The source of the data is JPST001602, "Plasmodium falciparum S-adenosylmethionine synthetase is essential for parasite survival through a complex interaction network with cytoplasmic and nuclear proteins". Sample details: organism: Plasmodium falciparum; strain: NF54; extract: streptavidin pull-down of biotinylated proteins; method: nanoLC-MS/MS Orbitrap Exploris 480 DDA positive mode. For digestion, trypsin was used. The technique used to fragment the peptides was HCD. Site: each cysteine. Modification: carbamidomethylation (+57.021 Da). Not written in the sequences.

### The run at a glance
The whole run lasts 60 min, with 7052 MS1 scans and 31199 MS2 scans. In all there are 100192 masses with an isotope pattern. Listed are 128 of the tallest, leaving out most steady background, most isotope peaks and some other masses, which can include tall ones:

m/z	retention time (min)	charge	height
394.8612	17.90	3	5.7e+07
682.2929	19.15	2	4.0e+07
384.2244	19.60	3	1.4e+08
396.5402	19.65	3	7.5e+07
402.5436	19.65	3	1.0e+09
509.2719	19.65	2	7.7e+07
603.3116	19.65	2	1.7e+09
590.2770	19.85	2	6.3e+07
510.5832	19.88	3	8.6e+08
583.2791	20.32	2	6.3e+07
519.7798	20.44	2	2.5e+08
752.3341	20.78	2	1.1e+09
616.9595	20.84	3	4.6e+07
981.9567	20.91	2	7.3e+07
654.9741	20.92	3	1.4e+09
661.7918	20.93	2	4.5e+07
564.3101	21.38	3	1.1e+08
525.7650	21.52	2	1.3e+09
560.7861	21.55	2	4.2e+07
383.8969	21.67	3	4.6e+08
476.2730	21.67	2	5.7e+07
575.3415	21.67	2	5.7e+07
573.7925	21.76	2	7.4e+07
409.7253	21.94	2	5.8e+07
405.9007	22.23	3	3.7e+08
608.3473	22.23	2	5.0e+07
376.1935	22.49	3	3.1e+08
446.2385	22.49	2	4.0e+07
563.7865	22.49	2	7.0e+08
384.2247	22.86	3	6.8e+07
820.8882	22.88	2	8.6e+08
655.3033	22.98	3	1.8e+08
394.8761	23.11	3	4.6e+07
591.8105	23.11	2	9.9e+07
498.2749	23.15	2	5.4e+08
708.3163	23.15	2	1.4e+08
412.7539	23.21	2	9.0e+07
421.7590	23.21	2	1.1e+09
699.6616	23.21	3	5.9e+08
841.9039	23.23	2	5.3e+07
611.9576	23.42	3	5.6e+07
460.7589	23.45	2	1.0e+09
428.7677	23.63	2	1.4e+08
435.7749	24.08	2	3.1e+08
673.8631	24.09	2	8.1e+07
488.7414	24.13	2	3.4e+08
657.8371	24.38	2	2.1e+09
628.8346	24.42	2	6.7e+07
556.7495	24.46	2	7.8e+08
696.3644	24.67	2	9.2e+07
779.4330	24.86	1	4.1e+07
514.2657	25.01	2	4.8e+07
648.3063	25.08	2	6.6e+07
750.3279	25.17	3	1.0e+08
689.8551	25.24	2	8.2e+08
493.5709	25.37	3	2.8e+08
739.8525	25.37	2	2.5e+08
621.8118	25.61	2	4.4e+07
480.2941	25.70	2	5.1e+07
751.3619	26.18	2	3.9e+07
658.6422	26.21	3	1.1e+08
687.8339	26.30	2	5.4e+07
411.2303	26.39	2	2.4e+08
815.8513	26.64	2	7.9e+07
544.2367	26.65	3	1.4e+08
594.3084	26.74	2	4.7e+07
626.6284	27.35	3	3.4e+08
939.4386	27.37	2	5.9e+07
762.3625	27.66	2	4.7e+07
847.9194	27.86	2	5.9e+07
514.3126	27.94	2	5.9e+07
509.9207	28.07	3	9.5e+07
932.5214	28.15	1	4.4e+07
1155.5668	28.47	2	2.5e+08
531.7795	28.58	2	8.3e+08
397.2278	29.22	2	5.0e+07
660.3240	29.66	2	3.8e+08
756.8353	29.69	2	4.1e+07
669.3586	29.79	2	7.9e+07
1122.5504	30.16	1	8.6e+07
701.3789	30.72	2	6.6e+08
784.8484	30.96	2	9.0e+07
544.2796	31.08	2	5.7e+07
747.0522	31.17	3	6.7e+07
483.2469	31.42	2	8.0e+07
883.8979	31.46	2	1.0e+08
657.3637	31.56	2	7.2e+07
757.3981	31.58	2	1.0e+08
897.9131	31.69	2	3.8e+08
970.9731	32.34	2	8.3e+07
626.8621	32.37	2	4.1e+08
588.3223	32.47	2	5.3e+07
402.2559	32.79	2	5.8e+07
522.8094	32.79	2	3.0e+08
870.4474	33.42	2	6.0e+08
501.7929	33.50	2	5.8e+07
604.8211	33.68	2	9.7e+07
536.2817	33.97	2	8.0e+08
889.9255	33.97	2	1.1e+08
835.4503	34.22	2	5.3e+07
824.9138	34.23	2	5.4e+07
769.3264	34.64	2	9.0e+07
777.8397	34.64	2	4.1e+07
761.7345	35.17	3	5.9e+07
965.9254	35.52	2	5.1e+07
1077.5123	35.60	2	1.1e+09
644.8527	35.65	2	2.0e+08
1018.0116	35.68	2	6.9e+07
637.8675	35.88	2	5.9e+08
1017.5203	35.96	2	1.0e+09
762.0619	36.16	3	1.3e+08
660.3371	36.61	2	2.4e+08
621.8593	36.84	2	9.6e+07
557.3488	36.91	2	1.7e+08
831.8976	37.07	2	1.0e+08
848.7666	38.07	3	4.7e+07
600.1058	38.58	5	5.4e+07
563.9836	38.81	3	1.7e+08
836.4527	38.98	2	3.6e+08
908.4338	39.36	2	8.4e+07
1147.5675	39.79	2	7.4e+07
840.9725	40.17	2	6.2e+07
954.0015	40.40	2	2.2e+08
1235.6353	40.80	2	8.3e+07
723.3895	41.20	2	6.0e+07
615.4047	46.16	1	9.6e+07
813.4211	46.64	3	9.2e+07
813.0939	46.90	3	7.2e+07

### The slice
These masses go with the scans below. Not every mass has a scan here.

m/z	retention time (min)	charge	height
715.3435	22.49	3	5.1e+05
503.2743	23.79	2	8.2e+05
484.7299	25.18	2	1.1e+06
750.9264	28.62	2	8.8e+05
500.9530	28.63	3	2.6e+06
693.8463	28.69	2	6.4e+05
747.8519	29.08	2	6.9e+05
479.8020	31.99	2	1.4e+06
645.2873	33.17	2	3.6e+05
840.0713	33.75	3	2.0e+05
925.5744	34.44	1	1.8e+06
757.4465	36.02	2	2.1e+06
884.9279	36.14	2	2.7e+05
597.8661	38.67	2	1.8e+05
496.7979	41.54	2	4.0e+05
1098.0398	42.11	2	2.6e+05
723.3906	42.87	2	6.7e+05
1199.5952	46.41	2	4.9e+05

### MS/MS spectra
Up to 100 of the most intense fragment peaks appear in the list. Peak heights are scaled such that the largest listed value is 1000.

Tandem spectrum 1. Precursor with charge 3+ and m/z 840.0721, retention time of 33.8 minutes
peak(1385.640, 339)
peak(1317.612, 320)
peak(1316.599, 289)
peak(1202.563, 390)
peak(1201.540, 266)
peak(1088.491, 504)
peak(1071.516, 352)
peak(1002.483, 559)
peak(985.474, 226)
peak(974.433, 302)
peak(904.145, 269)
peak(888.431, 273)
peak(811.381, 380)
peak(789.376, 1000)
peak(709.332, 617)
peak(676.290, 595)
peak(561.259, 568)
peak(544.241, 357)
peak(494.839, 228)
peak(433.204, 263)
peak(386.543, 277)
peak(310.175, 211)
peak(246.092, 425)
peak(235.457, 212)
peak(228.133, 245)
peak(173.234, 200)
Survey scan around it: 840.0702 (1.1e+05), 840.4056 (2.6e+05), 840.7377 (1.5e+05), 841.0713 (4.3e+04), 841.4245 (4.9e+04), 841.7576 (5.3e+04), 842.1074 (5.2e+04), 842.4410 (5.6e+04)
Assignments: [(433.204, "y4"), (561.259, "y5 +Q"), (676.290, "y6 +D"), (789.376, "y7 +I"), (888.431, "y8 +V"), (1002.483, "y9 +N"), (1317.612, "y12 +DSL"), (246.092, "b2 +MN"), (811.381, "b7"), (974.433, "b8 +Y"), (1088.491, "b9 +N"), (1316.599, "b11 +ID"), (544.241, "y5-NH3"), (985.474, "y9-NH3"), (1385.640, "b12-H2O"), (228.133, "int NI")]
Proposed sequence: MNSIDHIYNIDSLNVIDQGNDK
Confidence in the match: 99%
Close rivals: none

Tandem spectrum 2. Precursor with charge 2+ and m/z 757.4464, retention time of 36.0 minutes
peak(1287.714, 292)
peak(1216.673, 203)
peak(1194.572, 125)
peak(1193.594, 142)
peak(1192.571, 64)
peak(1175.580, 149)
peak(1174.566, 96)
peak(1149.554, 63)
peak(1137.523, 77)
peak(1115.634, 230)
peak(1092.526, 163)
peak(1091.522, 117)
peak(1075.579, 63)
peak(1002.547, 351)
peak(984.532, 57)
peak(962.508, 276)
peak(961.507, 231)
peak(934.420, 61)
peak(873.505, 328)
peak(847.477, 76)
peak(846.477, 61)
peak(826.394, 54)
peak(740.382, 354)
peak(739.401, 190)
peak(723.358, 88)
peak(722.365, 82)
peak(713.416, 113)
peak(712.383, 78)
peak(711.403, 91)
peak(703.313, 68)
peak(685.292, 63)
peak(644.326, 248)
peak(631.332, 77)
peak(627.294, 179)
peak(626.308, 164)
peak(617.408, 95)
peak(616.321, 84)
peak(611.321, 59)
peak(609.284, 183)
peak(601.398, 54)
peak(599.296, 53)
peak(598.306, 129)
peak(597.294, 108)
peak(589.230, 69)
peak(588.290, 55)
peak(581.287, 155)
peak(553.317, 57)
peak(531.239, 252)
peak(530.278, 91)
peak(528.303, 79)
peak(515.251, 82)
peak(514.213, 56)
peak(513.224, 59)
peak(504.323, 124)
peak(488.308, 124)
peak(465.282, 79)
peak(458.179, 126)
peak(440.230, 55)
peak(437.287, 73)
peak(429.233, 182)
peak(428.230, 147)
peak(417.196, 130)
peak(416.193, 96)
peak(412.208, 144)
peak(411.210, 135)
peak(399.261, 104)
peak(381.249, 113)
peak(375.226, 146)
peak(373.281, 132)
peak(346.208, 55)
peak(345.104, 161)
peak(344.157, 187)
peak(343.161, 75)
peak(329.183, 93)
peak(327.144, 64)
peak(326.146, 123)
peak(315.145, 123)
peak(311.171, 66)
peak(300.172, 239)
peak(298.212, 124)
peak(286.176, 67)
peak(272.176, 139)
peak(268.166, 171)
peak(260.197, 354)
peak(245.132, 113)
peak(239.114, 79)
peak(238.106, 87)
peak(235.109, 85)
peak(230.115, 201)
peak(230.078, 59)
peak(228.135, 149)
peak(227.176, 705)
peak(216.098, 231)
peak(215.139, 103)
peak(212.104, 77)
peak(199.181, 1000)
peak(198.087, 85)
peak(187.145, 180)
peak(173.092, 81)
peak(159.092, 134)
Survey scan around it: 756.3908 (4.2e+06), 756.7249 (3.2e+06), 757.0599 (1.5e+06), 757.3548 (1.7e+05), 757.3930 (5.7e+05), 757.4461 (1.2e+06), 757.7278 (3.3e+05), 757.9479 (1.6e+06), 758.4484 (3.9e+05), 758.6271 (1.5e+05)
Assignments: [(260.197, "y2 +IK"), (375.226, "y3 +D"), (488.308, "y4 +I"), (601.398, "y5 +I"), (873.505, "y8 +GNT"), (1002.547, "y9 +E"), (1115.634, "y10 +L"), (1216.673, "y11 +T"), (1287.714, "y12 +A"), (227.176, "b2 +IL"), (298.212, "b3 +A"), (399.261, "b4 +T"), (984.532, "y9-H2O"), (381.249, "b4-H2O"), (199.181, "a2"), (268.166, "int LAT-H2O"), (286.176, "int LAT"), (311.171, "int NTI-H2O"), (329.183, "int NTI")]
Proposed sequence: ILATLEGNTIIDIK
Confidence in the match: 99%
Close rivals: none

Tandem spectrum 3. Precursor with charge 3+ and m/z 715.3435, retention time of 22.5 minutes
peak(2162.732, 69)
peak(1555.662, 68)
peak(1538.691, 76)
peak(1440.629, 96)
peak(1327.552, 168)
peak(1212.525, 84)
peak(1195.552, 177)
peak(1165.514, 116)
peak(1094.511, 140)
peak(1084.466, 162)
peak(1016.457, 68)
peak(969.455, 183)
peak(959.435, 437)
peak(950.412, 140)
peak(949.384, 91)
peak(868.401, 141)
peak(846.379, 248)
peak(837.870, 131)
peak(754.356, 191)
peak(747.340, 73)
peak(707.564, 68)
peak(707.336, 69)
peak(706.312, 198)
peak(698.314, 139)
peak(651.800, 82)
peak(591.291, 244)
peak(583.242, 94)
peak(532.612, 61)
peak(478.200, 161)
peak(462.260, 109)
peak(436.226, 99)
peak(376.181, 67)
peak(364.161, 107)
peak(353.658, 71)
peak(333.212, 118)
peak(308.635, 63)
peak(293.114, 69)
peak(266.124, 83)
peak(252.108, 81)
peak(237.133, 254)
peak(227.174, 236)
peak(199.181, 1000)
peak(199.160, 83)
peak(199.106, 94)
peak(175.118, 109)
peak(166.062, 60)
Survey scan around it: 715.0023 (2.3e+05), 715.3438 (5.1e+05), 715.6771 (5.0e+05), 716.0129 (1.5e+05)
Assignments: [(333.212, "y3 +SVK"), (462.260, "y4 +E"), (591.291, "y5 +E"), (754.356, "y6 +Y"), (868.401, "y7 +N"), (969.455, "y8 +T"), (1084.466, "y9 +D"), (1212.525, "y10 +Q"), (1327.552, "y11 +D"), (1440.629, "y12 +I"), (846.379, "y14²⁺ +HN"), (959.435, "y16²⁺ +PE"), (227.174, "b2 +IL"), (837.870, "y14-NH3²⁺"), (950.412, "y16-H2O²⁺"), (199.181, "a2"), (252.108, "int HN"), (293.114, "int YE"), (364.161, "int PEH"), (478.200, "int PEHN"), (706.312, "int PEHNID")]
Proposed sequence: ILPEHNIDQDTNYEESVK
Confidence in the match: 99%
Close rivals: none

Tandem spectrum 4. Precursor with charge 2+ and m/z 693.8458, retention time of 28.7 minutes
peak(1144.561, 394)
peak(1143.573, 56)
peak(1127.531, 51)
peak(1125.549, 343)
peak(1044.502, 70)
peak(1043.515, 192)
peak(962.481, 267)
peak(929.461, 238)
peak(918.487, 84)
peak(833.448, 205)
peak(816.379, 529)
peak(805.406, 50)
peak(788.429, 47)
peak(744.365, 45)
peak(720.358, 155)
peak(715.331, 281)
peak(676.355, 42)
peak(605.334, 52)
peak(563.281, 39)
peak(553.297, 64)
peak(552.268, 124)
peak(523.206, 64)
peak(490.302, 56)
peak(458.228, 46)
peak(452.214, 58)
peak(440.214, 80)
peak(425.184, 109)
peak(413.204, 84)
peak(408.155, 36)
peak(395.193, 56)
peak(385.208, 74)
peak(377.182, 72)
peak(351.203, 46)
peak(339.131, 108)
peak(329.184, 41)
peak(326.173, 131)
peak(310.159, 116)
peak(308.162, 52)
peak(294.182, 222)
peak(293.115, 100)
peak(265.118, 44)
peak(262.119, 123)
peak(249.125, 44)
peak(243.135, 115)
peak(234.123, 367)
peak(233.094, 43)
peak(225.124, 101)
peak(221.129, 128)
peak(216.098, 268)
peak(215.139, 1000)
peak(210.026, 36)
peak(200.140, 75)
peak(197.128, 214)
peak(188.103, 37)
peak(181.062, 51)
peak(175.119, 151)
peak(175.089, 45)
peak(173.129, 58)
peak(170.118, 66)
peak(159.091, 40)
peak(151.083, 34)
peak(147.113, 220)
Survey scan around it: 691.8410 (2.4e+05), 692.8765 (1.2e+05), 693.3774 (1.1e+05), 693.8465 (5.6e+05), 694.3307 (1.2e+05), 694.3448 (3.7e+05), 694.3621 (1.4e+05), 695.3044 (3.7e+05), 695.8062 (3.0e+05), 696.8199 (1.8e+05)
Assignments: [(147.113, "y1 +K"), (294.182, "y2 +F"), (552.268, "y4 +EE"), (715.331, "y5 +Y"), (816.379, "y6 +T"), (929.461, "y7 +L"), (1043.515, "y8 +N"), (1144.561, "y9 +T"), (243.135, "b2 +EI"), (458.228, "b4 +TN"), (1127.531, "y9-NH3"), (225.124, "b2-H2O"), (326.173, "b3-H2O"), (440.214, "b4-H2O"), (553.297, "b5-H2O"), (215.139, "a2"), (188.103, "int TN-CO"), (216.098, "int TN"), (265.118, "int TY"), (293.115, "int YE"), (329.184, "int ITN"), (523.206, "int TYEE")]
Proposed sequence: EITNLTYEEFK
Confidence in the match: 99%
Close rivals: none

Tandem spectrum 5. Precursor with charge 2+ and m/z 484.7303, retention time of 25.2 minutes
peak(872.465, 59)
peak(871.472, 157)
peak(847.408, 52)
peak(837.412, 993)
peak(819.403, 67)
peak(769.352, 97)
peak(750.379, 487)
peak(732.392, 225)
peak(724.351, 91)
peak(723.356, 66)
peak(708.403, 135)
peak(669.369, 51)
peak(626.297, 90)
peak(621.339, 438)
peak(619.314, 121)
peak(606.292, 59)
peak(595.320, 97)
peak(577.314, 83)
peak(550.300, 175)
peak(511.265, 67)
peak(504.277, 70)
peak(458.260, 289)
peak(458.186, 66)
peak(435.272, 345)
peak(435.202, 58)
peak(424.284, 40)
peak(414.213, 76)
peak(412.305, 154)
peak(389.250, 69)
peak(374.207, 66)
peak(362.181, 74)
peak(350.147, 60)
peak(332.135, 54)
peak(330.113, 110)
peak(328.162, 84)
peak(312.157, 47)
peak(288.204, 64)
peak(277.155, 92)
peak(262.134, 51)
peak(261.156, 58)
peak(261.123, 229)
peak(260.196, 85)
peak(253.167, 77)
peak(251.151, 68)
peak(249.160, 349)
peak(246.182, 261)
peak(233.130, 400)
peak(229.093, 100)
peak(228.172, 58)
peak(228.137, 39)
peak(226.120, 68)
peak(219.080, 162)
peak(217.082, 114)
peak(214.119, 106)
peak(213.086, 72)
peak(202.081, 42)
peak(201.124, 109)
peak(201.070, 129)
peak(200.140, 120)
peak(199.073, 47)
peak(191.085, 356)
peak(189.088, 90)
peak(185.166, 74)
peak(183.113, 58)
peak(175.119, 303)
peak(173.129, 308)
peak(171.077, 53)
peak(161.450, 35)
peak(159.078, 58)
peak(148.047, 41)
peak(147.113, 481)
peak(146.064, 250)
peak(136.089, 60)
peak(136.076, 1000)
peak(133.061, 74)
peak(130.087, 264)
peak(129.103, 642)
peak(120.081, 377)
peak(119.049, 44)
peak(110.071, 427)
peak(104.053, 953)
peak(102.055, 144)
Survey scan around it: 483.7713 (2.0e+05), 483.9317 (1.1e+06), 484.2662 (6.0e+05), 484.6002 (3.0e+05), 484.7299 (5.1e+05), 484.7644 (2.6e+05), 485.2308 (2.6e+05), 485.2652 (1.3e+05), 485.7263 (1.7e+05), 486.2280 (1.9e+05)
Assignments: [(175.119, "y1 +R"), (288.204, "y2 +I"), (435.272, "y3 +F"), (550.300, "y4 +D"), (621.339, "y5 +A"), (750.379, "y6 +E"), (837.412, "y7 +S"), (219.080, "b2 +MS"), (819.403, "y7-H2O"), (201.070, "b2-H2O"), (330.113, "b3-H2O"), (191.085, "a2"), (102.055, "imm E"), (104.053, "imm M"), (120.081, "imm F")]
Proposed sequence: MSEADFIR
Confidence in the match: 99%
Close rivals: none

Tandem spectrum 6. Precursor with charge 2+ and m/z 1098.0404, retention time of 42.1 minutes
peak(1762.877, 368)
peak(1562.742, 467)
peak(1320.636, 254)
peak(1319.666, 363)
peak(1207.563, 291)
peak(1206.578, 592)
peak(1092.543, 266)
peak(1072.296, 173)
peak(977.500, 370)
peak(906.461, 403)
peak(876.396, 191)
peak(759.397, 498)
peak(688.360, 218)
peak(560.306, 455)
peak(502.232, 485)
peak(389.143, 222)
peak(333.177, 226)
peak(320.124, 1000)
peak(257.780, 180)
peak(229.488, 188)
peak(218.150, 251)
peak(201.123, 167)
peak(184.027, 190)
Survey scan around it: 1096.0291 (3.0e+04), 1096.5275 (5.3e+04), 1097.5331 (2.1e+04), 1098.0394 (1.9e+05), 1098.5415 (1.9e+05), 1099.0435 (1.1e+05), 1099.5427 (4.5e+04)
Assignments: [(218.150, "y2 +AK"), (333.177, "y3 +D"), (560.306, "y5 +NL"), (688.360, "y6 +Q"), (759.397, "y7 +A"), (906.461, "y8 +F"), (977.500, "y9 +A"), (1092.543, "y10 +D"), (1206.578, "y11 +N"), (1319.666, "y12 +L"), (1562.742, "y14 +NE"), (1762.877, "y16 +SL"), (320.124, "b3 +DGF"), (876.396, "b8"), (201.123, "y2-NH3"), (502.232, "b5-H2O")]
Proposed sequence: DGFISLNELNDAFAQNLDAK
Confidence in the match: 99%
Close rivals: none

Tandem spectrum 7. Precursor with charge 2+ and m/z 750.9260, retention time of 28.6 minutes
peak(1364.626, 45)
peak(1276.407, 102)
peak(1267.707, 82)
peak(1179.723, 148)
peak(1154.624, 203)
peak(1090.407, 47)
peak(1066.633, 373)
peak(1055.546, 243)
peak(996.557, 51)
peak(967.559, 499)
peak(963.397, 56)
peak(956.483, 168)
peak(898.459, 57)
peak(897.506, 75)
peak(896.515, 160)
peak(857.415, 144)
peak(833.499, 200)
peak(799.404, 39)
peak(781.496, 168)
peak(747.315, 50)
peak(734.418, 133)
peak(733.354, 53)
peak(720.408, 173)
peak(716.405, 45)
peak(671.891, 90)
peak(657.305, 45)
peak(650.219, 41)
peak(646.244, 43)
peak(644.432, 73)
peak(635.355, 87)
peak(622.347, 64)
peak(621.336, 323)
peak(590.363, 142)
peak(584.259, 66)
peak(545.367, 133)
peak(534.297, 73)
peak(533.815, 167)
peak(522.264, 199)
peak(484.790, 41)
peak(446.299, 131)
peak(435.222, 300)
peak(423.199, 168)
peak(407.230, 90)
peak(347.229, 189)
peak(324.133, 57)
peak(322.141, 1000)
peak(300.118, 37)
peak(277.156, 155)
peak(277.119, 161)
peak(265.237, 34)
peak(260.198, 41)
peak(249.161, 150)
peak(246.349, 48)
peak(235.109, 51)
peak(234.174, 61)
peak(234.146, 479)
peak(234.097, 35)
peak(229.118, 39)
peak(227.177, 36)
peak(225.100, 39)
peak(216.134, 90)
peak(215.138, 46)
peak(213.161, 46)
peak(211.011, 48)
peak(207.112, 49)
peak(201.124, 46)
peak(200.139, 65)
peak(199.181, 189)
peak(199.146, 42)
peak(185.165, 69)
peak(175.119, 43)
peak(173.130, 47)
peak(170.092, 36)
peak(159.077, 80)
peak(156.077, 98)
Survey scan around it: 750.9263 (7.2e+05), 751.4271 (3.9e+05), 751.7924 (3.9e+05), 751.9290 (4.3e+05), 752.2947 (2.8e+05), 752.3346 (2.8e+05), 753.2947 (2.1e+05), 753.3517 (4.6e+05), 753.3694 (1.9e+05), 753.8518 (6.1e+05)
Assignments: [(234.146, "y2 +SK"), (347.229, "y3 +I"), (446.299, "y4 +V"), (545.367, "y5 +V"), (644.432, "y6 +V"), (781.496, "y7 +H"), (896.515, "y8 +D"), (967.559, "y9 +A"), (1066.633, "y10 +V"), (533.815, "y10²⁺"), (1179.723, "y11 +L"), (590.363, "y11²⁺"), (671.891, "y12²⁺ +Y"), (159.077, "b2 +SA"), (322.141, "b3 +Y"), (435.222, "b4 +L"), (534.297, "b5 +V"), (857.415, "b8 +ADH"), (956.483, "b9 +V"), (1055.546, "b10 +V"), (1154.624, "b11 +V"), (1267.707, "b12 +I"), (216.134, "y2-H2O"), (407.230, "a4"), (173.130, "int IS-CO"), (185.165, "int LV-CO"), (199.146, "int VV"), (201.124, "int IS"), (207.112, "int AY-CO"), (213.161, "int LV"), (235.109, "int AY"), (249.161, "int YL-CO"), (277.156, "int YL"), (324.133, "int ADH"), (423.199, "int VADH")]
Proposed sequence: SAYLVADHVVVISK
Confidence in the match: 99%
Close rivals: none

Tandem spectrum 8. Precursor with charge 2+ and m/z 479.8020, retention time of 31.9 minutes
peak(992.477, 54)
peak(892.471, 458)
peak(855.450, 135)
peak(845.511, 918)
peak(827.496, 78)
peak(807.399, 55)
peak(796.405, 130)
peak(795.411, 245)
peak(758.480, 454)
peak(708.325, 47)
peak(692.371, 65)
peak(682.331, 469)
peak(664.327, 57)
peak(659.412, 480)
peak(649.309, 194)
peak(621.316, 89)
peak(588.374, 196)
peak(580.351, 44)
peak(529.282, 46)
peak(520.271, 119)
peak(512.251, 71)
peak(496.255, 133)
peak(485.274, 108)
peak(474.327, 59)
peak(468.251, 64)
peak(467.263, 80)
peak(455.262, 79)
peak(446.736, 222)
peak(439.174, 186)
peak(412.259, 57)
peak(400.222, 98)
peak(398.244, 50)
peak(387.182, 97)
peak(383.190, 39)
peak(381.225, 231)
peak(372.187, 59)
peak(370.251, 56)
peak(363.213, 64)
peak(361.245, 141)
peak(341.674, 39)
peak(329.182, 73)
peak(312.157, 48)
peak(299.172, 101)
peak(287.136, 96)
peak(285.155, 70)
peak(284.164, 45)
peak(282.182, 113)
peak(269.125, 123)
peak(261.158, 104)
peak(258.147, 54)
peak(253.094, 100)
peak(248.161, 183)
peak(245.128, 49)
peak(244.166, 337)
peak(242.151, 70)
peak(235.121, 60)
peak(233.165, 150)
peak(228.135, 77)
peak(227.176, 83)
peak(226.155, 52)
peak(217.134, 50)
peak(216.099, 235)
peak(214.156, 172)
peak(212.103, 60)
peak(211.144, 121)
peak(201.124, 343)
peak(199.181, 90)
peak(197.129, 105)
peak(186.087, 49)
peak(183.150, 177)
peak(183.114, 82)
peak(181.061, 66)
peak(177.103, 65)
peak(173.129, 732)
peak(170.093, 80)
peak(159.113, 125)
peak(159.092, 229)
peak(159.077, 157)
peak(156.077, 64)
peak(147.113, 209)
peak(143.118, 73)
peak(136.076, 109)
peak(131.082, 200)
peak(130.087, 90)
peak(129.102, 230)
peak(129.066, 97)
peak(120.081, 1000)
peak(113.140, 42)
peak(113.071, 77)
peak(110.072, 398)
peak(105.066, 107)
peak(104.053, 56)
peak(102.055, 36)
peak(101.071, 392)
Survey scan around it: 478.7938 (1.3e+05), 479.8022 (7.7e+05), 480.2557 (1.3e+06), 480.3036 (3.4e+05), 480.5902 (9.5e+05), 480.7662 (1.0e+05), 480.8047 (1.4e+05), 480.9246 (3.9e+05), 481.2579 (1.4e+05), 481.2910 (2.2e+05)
Assignments: [(147.113, "y1 +K"), (248.161, "y2 +T"), (361.245, "y3 +L"), (474.327, "y4 +L"), (588.374, "y5 +N"), (659.412, "y6 +A"), (758.480, "y7 +V"), (845.511, "y8 +S"), (201.124, "b2 +IS"), (485.274, "b5 +VAN"), (129.102, "y1-H2O"), (130.087, "y1-NH3"), (827.496, "y8-H2O"), (183.114, "b2-H2O"), (282.182, "b3-H2O"), (467.263, "b5-H2O"), (468.251, "b5-NH3"), (580.351, "b6-H2O"), (173.129, "a2"), (258.147, "int SVA"), (285.155, "int VAN"), (299.172, "int ANL"), (372.187, "int SVAN"), (398.244, "int VANL"), (412.259, "int ANLL")]
Proposed sequence: ISVANLLTK
Confidence in the match: 99%
Close rivals: none
Probably mixed in: ASQIFPLWDHPK, 3+, precursor 480.26. Ions: b2 159.077, y2 244.166, b3 287.136, y3 381.225, b4 400.222, y4 496.255, y5 682.331, y6 795.411, y7 892.471

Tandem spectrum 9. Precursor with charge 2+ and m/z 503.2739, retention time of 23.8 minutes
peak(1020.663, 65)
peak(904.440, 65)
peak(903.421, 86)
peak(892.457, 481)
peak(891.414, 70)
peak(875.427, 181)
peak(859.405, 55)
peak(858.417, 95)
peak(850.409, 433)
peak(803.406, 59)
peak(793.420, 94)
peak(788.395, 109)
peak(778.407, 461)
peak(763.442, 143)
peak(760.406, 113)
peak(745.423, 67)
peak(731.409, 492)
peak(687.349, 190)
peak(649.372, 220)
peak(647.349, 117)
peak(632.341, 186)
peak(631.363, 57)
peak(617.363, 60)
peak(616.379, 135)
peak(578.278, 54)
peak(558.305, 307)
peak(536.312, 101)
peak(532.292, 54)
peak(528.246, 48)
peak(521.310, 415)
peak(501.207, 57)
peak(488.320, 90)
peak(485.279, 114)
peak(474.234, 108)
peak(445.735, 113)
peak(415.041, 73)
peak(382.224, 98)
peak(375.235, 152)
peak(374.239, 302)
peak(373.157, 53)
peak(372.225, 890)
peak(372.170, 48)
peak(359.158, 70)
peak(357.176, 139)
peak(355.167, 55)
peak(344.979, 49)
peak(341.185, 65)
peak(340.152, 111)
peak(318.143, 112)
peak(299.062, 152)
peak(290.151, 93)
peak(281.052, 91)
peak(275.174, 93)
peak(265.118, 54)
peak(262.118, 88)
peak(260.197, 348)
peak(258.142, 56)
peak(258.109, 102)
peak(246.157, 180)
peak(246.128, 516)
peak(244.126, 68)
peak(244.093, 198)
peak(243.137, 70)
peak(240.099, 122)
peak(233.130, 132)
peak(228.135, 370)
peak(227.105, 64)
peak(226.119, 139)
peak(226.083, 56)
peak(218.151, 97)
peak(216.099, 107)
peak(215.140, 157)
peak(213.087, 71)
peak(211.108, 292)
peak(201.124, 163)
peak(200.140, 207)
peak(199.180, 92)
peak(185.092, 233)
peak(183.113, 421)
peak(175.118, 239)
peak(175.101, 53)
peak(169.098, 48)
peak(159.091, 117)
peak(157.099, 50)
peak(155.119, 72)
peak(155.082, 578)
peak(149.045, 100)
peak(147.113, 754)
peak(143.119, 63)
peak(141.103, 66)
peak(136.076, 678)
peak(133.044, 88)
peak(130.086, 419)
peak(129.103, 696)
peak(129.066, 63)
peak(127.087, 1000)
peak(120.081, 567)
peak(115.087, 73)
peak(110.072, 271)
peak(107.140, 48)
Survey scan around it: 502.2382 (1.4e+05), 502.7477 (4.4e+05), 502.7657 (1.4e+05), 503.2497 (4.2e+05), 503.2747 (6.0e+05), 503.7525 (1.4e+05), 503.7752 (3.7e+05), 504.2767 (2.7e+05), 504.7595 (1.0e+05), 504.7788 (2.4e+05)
Assignments: [(147.113, "y1 +K"), (260.197, "y2 +L"), (374.239, "y3 +N"), (521.310, "y4 +F"), (649.372, "y5 +Q"), (778.407, "y6 +E"), (892.457, "y7 +N"), (228.135, "b2 +LN"), (357.176, "b3 +E"), (129.103, "y1-H2O"), (130.086, "y1-NH3"), (632.341, "y5-NH3"), (760.406, "y6-H2O"), (875.427, "y7-NH3"), (211.108, "b2-NH3"), (340.152, "b3-NH3"), (200.140, "a2"), (120.081, "imm F")]
Proposed sequence: LNEQFNLK
Confidence in the match: 99%
Close rivals: none
Probably mixed in: GPYEWPGAK, 2+, precursor 502.75. Ions: b2 155.082, y2 218.151, y3 275.174, b3 318.143, y4 372.225, y5 558.305, y6 687.349, y7 850.409

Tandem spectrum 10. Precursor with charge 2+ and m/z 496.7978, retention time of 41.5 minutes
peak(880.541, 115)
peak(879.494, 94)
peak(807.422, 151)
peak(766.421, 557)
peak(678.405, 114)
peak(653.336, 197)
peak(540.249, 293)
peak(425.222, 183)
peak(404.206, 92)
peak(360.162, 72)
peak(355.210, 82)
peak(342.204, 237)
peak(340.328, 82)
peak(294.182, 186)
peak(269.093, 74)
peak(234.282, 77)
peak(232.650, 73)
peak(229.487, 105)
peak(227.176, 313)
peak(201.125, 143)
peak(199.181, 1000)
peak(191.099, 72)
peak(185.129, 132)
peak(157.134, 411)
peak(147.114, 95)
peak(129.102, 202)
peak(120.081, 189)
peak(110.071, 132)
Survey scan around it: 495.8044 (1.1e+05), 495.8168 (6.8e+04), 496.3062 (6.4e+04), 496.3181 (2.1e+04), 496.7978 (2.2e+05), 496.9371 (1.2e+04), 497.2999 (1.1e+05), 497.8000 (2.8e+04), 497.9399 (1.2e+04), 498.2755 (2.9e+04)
Assignments: [(147.114, "y1 +K"), (294.182, "y2 +F"), (425.222, "y3 +M"), (540.249, "y4 +D"), (653.336, "y5 +L"), (766.421, "y6 +I"), (879.494, "y7 +I"), (227.176, "b2 +II"), (129.102, "y1-H2O"), (199.181, "a2"), (342.204, "int ILD"), (360.162, "int LDM"), (120.081, "imm F")]
Proposed sequence: IIILDMFK
Confidence in the match: 99%
Close rivals: none

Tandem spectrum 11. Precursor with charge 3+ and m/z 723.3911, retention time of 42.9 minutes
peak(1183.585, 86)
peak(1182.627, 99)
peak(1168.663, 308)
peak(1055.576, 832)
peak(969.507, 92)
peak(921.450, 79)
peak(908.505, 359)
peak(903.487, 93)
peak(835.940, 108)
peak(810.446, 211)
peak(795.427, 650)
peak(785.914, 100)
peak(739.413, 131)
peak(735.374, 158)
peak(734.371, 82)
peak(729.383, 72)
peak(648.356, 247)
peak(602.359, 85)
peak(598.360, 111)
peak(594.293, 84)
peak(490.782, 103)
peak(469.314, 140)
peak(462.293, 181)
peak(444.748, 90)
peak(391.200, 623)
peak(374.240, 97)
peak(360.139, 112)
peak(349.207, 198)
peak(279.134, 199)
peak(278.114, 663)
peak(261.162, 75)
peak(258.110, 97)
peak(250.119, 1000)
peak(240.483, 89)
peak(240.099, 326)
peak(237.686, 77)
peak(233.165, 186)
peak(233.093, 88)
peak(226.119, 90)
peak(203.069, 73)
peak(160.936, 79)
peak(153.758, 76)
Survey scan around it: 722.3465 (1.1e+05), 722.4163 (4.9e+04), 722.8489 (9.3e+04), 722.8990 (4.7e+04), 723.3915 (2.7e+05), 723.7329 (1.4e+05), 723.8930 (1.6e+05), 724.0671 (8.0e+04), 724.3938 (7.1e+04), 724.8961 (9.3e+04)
Assignments: nothing assigned
Proposed sequence: unidentified
A peptide near this m/z would explain some peaks: NYIFIFGEITTK, 2+, precursor 723.39. Ions: b2 278.114, y3 349.207, b3 391.200, y4 462.293, y6 648.356, y7 795.427, y8 908.505, y9 1055.576, y10 1168.663

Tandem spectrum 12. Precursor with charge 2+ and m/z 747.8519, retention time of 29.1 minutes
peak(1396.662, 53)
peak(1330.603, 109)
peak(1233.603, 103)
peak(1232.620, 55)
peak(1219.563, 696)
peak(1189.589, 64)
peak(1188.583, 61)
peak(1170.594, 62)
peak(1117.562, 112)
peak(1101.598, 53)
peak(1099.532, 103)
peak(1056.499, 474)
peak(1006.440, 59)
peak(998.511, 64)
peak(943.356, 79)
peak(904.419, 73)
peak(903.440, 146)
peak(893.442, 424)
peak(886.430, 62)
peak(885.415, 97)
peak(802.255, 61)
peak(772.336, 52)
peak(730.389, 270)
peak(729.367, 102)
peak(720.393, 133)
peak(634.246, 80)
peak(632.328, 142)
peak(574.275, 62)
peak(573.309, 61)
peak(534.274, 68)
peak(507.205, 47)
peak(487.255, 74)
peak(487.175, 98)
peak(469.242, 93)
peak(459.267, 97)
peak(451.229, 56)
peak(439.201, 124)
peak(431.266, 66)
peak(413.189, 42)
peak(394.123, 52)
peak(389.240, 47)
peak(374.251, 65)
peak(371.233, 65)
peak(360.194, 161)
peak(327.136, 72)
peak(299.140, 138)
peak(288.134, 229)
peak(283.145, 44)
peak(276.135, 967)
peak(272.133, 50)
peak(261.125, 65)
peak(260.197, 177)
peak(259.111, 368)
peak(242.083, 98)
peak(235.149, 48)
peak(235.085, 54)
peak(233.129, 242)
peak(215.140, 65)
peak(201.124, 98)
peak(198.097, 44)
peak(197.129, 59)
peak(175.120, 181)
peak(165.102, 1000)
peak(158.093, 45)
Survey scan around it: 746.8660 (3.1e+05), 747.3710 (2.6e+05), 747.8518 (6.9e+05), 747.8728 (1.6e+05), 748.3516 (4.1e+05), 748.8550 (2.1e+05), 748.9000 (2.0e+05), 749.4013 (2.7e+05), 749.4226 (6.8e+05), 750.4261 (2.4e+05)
Assignments: [(260.197, "y2 +IK"), (389.240, "y3 +E"), (632.328, "y5 +NE"), (893.442, "y7 +FN"), (1056.499, "y8 +Y"), (1219.563, "y9 +Y"), (276.135, "b2 +FQ"), (439.201, "b3 +Y"), (371.233, "y3-H2O"), (1330.603, "y10-NH3"), (259.111, "b2-NH3")]
Proposed sequence: FQYYFNNEEIK
Confidence in the match: 99%
Close rivals: none

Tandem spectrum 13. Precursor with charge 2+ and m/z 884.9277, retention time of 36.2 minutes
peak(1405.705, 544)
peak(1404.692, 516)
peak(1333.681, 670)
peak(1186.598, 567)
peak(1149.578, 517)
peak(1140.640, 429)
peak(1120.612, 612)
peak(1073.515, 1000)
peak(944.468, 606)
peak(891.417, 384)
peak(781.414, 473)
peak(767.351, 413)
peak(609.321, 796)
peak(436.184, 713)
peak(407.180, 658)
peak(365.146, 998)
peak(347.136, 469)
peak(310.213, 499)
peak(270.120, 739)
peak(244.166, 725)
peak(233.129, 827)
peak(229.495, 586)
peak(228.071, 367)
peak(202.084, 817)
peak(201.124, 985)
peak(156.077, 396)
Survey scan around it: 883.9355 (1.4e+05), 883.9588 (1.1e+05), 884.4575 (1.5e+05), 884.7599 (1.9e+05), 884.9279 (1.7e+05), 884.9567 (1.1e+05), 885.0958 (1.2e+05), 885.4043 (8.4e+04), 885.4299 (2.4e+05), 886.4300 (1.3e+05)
Assignments: [(609.321, "y5"), (944.468, "y8 +FST"), (1073.515, "y9 +E"), (1186.598, "y10 +I"), (1333.681, "y11 +F"), (1404.692, "y12 +A"), (202.084, "b2 +NS"), (365.146, "b3 +Y"), (436.184, "b4 +A"), (201.124, "y2-NH3"), (347.136, "b3-H2O"), (1405.705, "y12 isotope")]
Proposed sequence: NSYAFIEFSTYEVAK
Confidence in the match: 99%
Close rivals: none

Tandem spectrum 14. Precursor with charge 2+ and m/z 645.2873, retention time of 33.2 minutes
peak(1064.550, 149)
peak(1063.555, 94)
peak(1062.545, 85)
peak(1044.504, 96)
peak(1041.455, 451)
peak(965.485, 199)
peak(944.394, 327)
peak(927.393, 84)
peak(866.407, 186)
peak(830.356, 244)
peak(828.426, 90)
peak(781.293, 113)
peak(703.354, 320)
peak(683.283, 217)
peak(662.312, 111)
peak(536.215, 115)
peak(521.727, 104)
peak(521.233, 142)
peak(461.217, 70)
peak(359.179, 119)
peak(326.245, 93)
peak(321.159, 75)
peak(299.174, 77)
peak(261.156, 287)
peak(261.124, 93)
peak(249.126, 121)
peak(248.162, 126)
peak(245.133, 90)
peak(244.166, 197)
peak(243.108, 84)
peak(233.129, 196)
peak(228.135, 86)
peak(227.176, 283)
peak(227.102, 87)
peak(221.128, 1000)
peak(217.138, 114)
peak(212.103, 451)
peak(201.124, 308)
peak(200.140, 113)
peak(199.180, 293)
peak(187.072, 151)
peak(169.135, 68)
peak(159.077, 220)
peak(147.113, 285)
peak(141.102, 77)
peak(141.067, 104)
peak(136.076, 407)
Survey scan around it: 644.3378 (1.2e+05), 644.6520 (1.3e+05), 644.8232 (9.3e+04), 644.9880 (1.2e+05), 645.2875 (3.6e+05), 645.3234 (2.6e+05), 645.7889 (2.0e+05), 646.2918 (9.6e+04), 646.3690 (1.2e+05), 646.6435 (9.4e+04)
Assignments: [(147.113, "y1 +K"), (261.156, "y2 +N"), (536.215, "y4 +CD"), (683.283, "y5 +F"), (830.356, "y6 +F"), (944.394, "y7 +N"), (1041.455, "y8 +P"), (521.233, "y8²⁺"), (249.126, "b2 +TF"), (221.128, "a2")]
Proposed sequence: TFPNFFCDNK
Confidence in the match: 99%
Close rivals: none

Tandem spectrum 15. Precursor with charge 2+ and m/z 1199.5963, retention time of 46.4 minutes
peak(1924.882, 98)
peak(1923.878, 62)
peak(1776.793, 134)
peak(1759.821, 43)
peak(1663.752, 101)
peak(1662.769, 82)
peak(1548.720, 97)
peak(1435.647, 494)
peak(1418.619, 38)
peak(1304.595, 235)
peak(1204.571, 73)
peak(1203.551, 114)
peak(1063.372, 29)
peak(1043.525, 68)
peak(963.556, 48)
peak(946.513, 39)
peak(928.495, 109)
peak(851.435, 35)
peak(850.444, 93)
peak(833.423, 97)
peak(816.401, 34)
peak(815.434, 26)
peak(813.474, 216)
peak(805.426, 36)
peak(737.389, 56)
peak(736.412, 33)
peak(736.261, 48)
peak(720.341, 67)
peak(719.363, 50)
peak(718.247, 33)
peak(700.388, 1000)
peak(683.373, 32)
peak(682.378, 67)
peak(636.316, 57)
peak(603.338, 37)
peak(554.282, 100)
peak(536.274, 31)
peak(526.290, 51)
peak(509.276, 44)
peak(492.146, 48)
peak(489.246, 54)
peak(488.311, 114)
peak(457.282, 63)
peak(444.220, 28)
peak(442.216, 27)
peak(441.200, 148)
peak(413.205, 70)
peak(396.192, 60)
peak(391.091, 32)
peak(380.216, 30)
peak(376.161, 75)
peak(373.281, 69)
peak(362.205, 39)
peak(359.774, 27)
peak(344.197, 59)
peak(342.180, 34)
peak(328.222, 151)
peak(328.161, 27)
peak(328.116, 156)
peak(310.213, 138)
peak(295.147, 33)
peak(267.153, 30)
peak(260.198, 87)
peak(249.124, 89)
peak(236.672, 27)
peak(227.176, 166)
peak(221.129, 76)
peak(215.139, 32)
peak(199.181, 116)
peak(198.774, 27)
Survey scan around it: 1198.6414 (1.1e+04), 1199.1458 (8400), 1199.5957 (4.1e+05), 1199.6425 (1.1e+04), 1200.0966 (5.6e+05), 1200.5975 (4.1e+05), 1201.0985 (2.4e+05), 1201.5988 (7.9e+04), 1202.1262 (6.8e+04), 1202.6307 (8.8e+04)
Assignments: [(260.198, "y2 +LK"), (373.281, "y3 +I"), (488.311, "y4 +D"), (603.338, "y5 +D"), (700.388, "y6 +P"), (813.474, "y7 +I"), (928.495, "y8 +D"), (1043.525, "y9 +D"), (1203.551, "y10 +C"), (1304.595, "y11 +T"), (1435.647, "y12 +M"), (1548.720, "y13 +I"), (1662.769, "y14 +N"), (1776.793, "y15 +N"), (1923.878, "y16 +F"), (227.176, "b2 +IL"), (328.222, "b3 +T"), (736.412, "b6 +FFN"), (850.444, "b7 +N"), (682.378, "y6-H2O"), (683.373, "y6-NH3"), (1418.619, "y12-NH3"), (310.213, "b3-H2O"), (457.282, "b4-H2O"), (719.363, "b6-NH3"), (833.423, "b7-NH3"), (946.513, "b8-NH3"), (199.181, "a2"), (215.139, "int LT"), (221.129, "int TF-CO"), (249.124, "int TF"), (328.116, "int PDD"), (342.180, "int NNI"), (344.197, "int LTF-H2O"), (362.205, "int LTF"), (376.161, "int FNN"), (391.091, "int CDD"), (396.192, "int TFF"), (441.200, "int DDIP"), (489.246, "int FNNI"), (509.276, "int LTFF"), (554.282, "int PDDIL"), (1924.882, "y16 isotope")]
Proposed sequence: ILTFFNNIMTCDDIPDDILK
Confidence in the match: 99%
Close rivals: none

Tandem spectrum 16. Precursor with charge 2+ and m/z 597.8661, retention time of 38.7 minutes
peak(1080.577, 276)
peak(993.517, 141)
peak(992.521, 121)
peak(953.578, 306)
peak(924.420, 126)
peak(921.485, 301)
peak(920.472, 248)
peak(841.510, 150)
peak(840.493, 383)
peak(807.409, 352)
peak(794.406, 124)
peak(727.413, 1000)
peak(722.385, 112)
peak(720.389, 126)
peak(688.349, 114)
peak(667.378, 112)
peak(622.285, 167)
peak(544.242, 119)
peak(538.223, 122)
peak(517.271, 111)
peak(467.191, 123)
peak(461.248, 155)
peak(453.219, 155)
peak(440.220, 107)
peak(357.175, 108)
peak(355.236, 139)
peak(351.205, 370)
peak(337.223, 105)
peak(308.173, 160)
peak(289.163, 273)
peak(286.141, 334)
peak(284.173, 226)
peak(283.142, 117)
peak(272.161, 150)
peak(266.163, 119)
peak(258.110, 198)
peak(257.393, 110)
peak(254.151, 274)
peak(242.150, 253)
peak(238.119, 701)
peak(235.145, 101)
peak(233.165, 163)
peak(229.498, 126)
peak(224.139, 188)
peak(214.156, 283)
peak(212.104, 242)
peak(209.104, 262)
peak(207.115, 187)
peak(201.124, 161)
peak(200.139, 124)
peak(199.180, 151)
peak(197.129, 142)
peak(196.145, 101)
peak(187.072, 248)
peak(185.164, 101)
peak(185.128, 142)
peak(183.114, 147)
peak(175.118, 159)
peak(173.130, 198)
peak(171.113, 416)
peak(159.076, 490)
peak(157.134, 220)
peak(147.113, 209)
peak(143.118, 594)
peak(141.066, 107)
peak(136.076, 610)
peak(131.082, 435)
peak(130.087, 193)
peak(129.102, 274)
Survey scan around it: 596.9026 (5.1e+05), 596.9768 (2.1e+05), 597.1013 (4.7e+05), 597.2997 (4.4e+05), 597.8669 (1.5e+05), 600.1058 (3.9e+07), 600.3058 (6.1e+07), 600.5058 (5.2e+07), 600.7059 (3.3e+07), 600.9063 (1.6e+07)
Assignments: [(175.118, "y1 +R"), (289.163, "y2 +N"), (517.271, "y4 +LD"), (727.413, "y6 +PI"), (840.493, "y7 +L"), (953.578, "y8 +I"), (242.150, "b2 +QL"), (355.236, "b3 +I"), (224.139, "b2-H2O"), (337.223, "b3-H2O"), (214.156, "a2")]
Proposed sequence: QLILPILDNR
Confidence in the match: 99%
Close rivals: none

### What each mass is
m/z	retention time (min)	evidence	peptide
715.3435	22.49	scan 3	ILPEHNIDQDTNYEESVK
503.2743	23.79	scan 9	LNEQFNLK
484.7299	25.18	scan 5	MSEADFIR
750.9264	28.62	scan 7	SAYLVADHVVVISK
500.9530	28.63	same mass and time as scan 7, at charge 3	SAYLVADHVVVISK
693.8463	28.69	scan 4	EITNLTYEEFK
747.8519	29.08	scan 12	FQYYFNNEEIK
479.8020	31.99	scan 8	ISVANLLTK
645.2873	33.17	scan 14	TFPNFFCDNK
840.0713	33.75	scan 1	MNSIDHIYNIDSLNVIDQGNDK
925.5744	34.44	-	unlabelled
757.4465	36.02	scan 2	ILATLEGNTIIDIK
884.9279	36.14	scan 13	NSYAFIEFSTYEVAK
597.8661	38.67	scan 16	QLILPILDNR
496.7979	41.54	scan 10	IIILDMFK
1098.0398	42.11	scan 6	DGFISLNELNDAFAQNLDAK
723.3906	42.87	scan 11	unlabelled
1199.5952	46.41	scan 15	ILTFFNNIMTCDDIPDDILK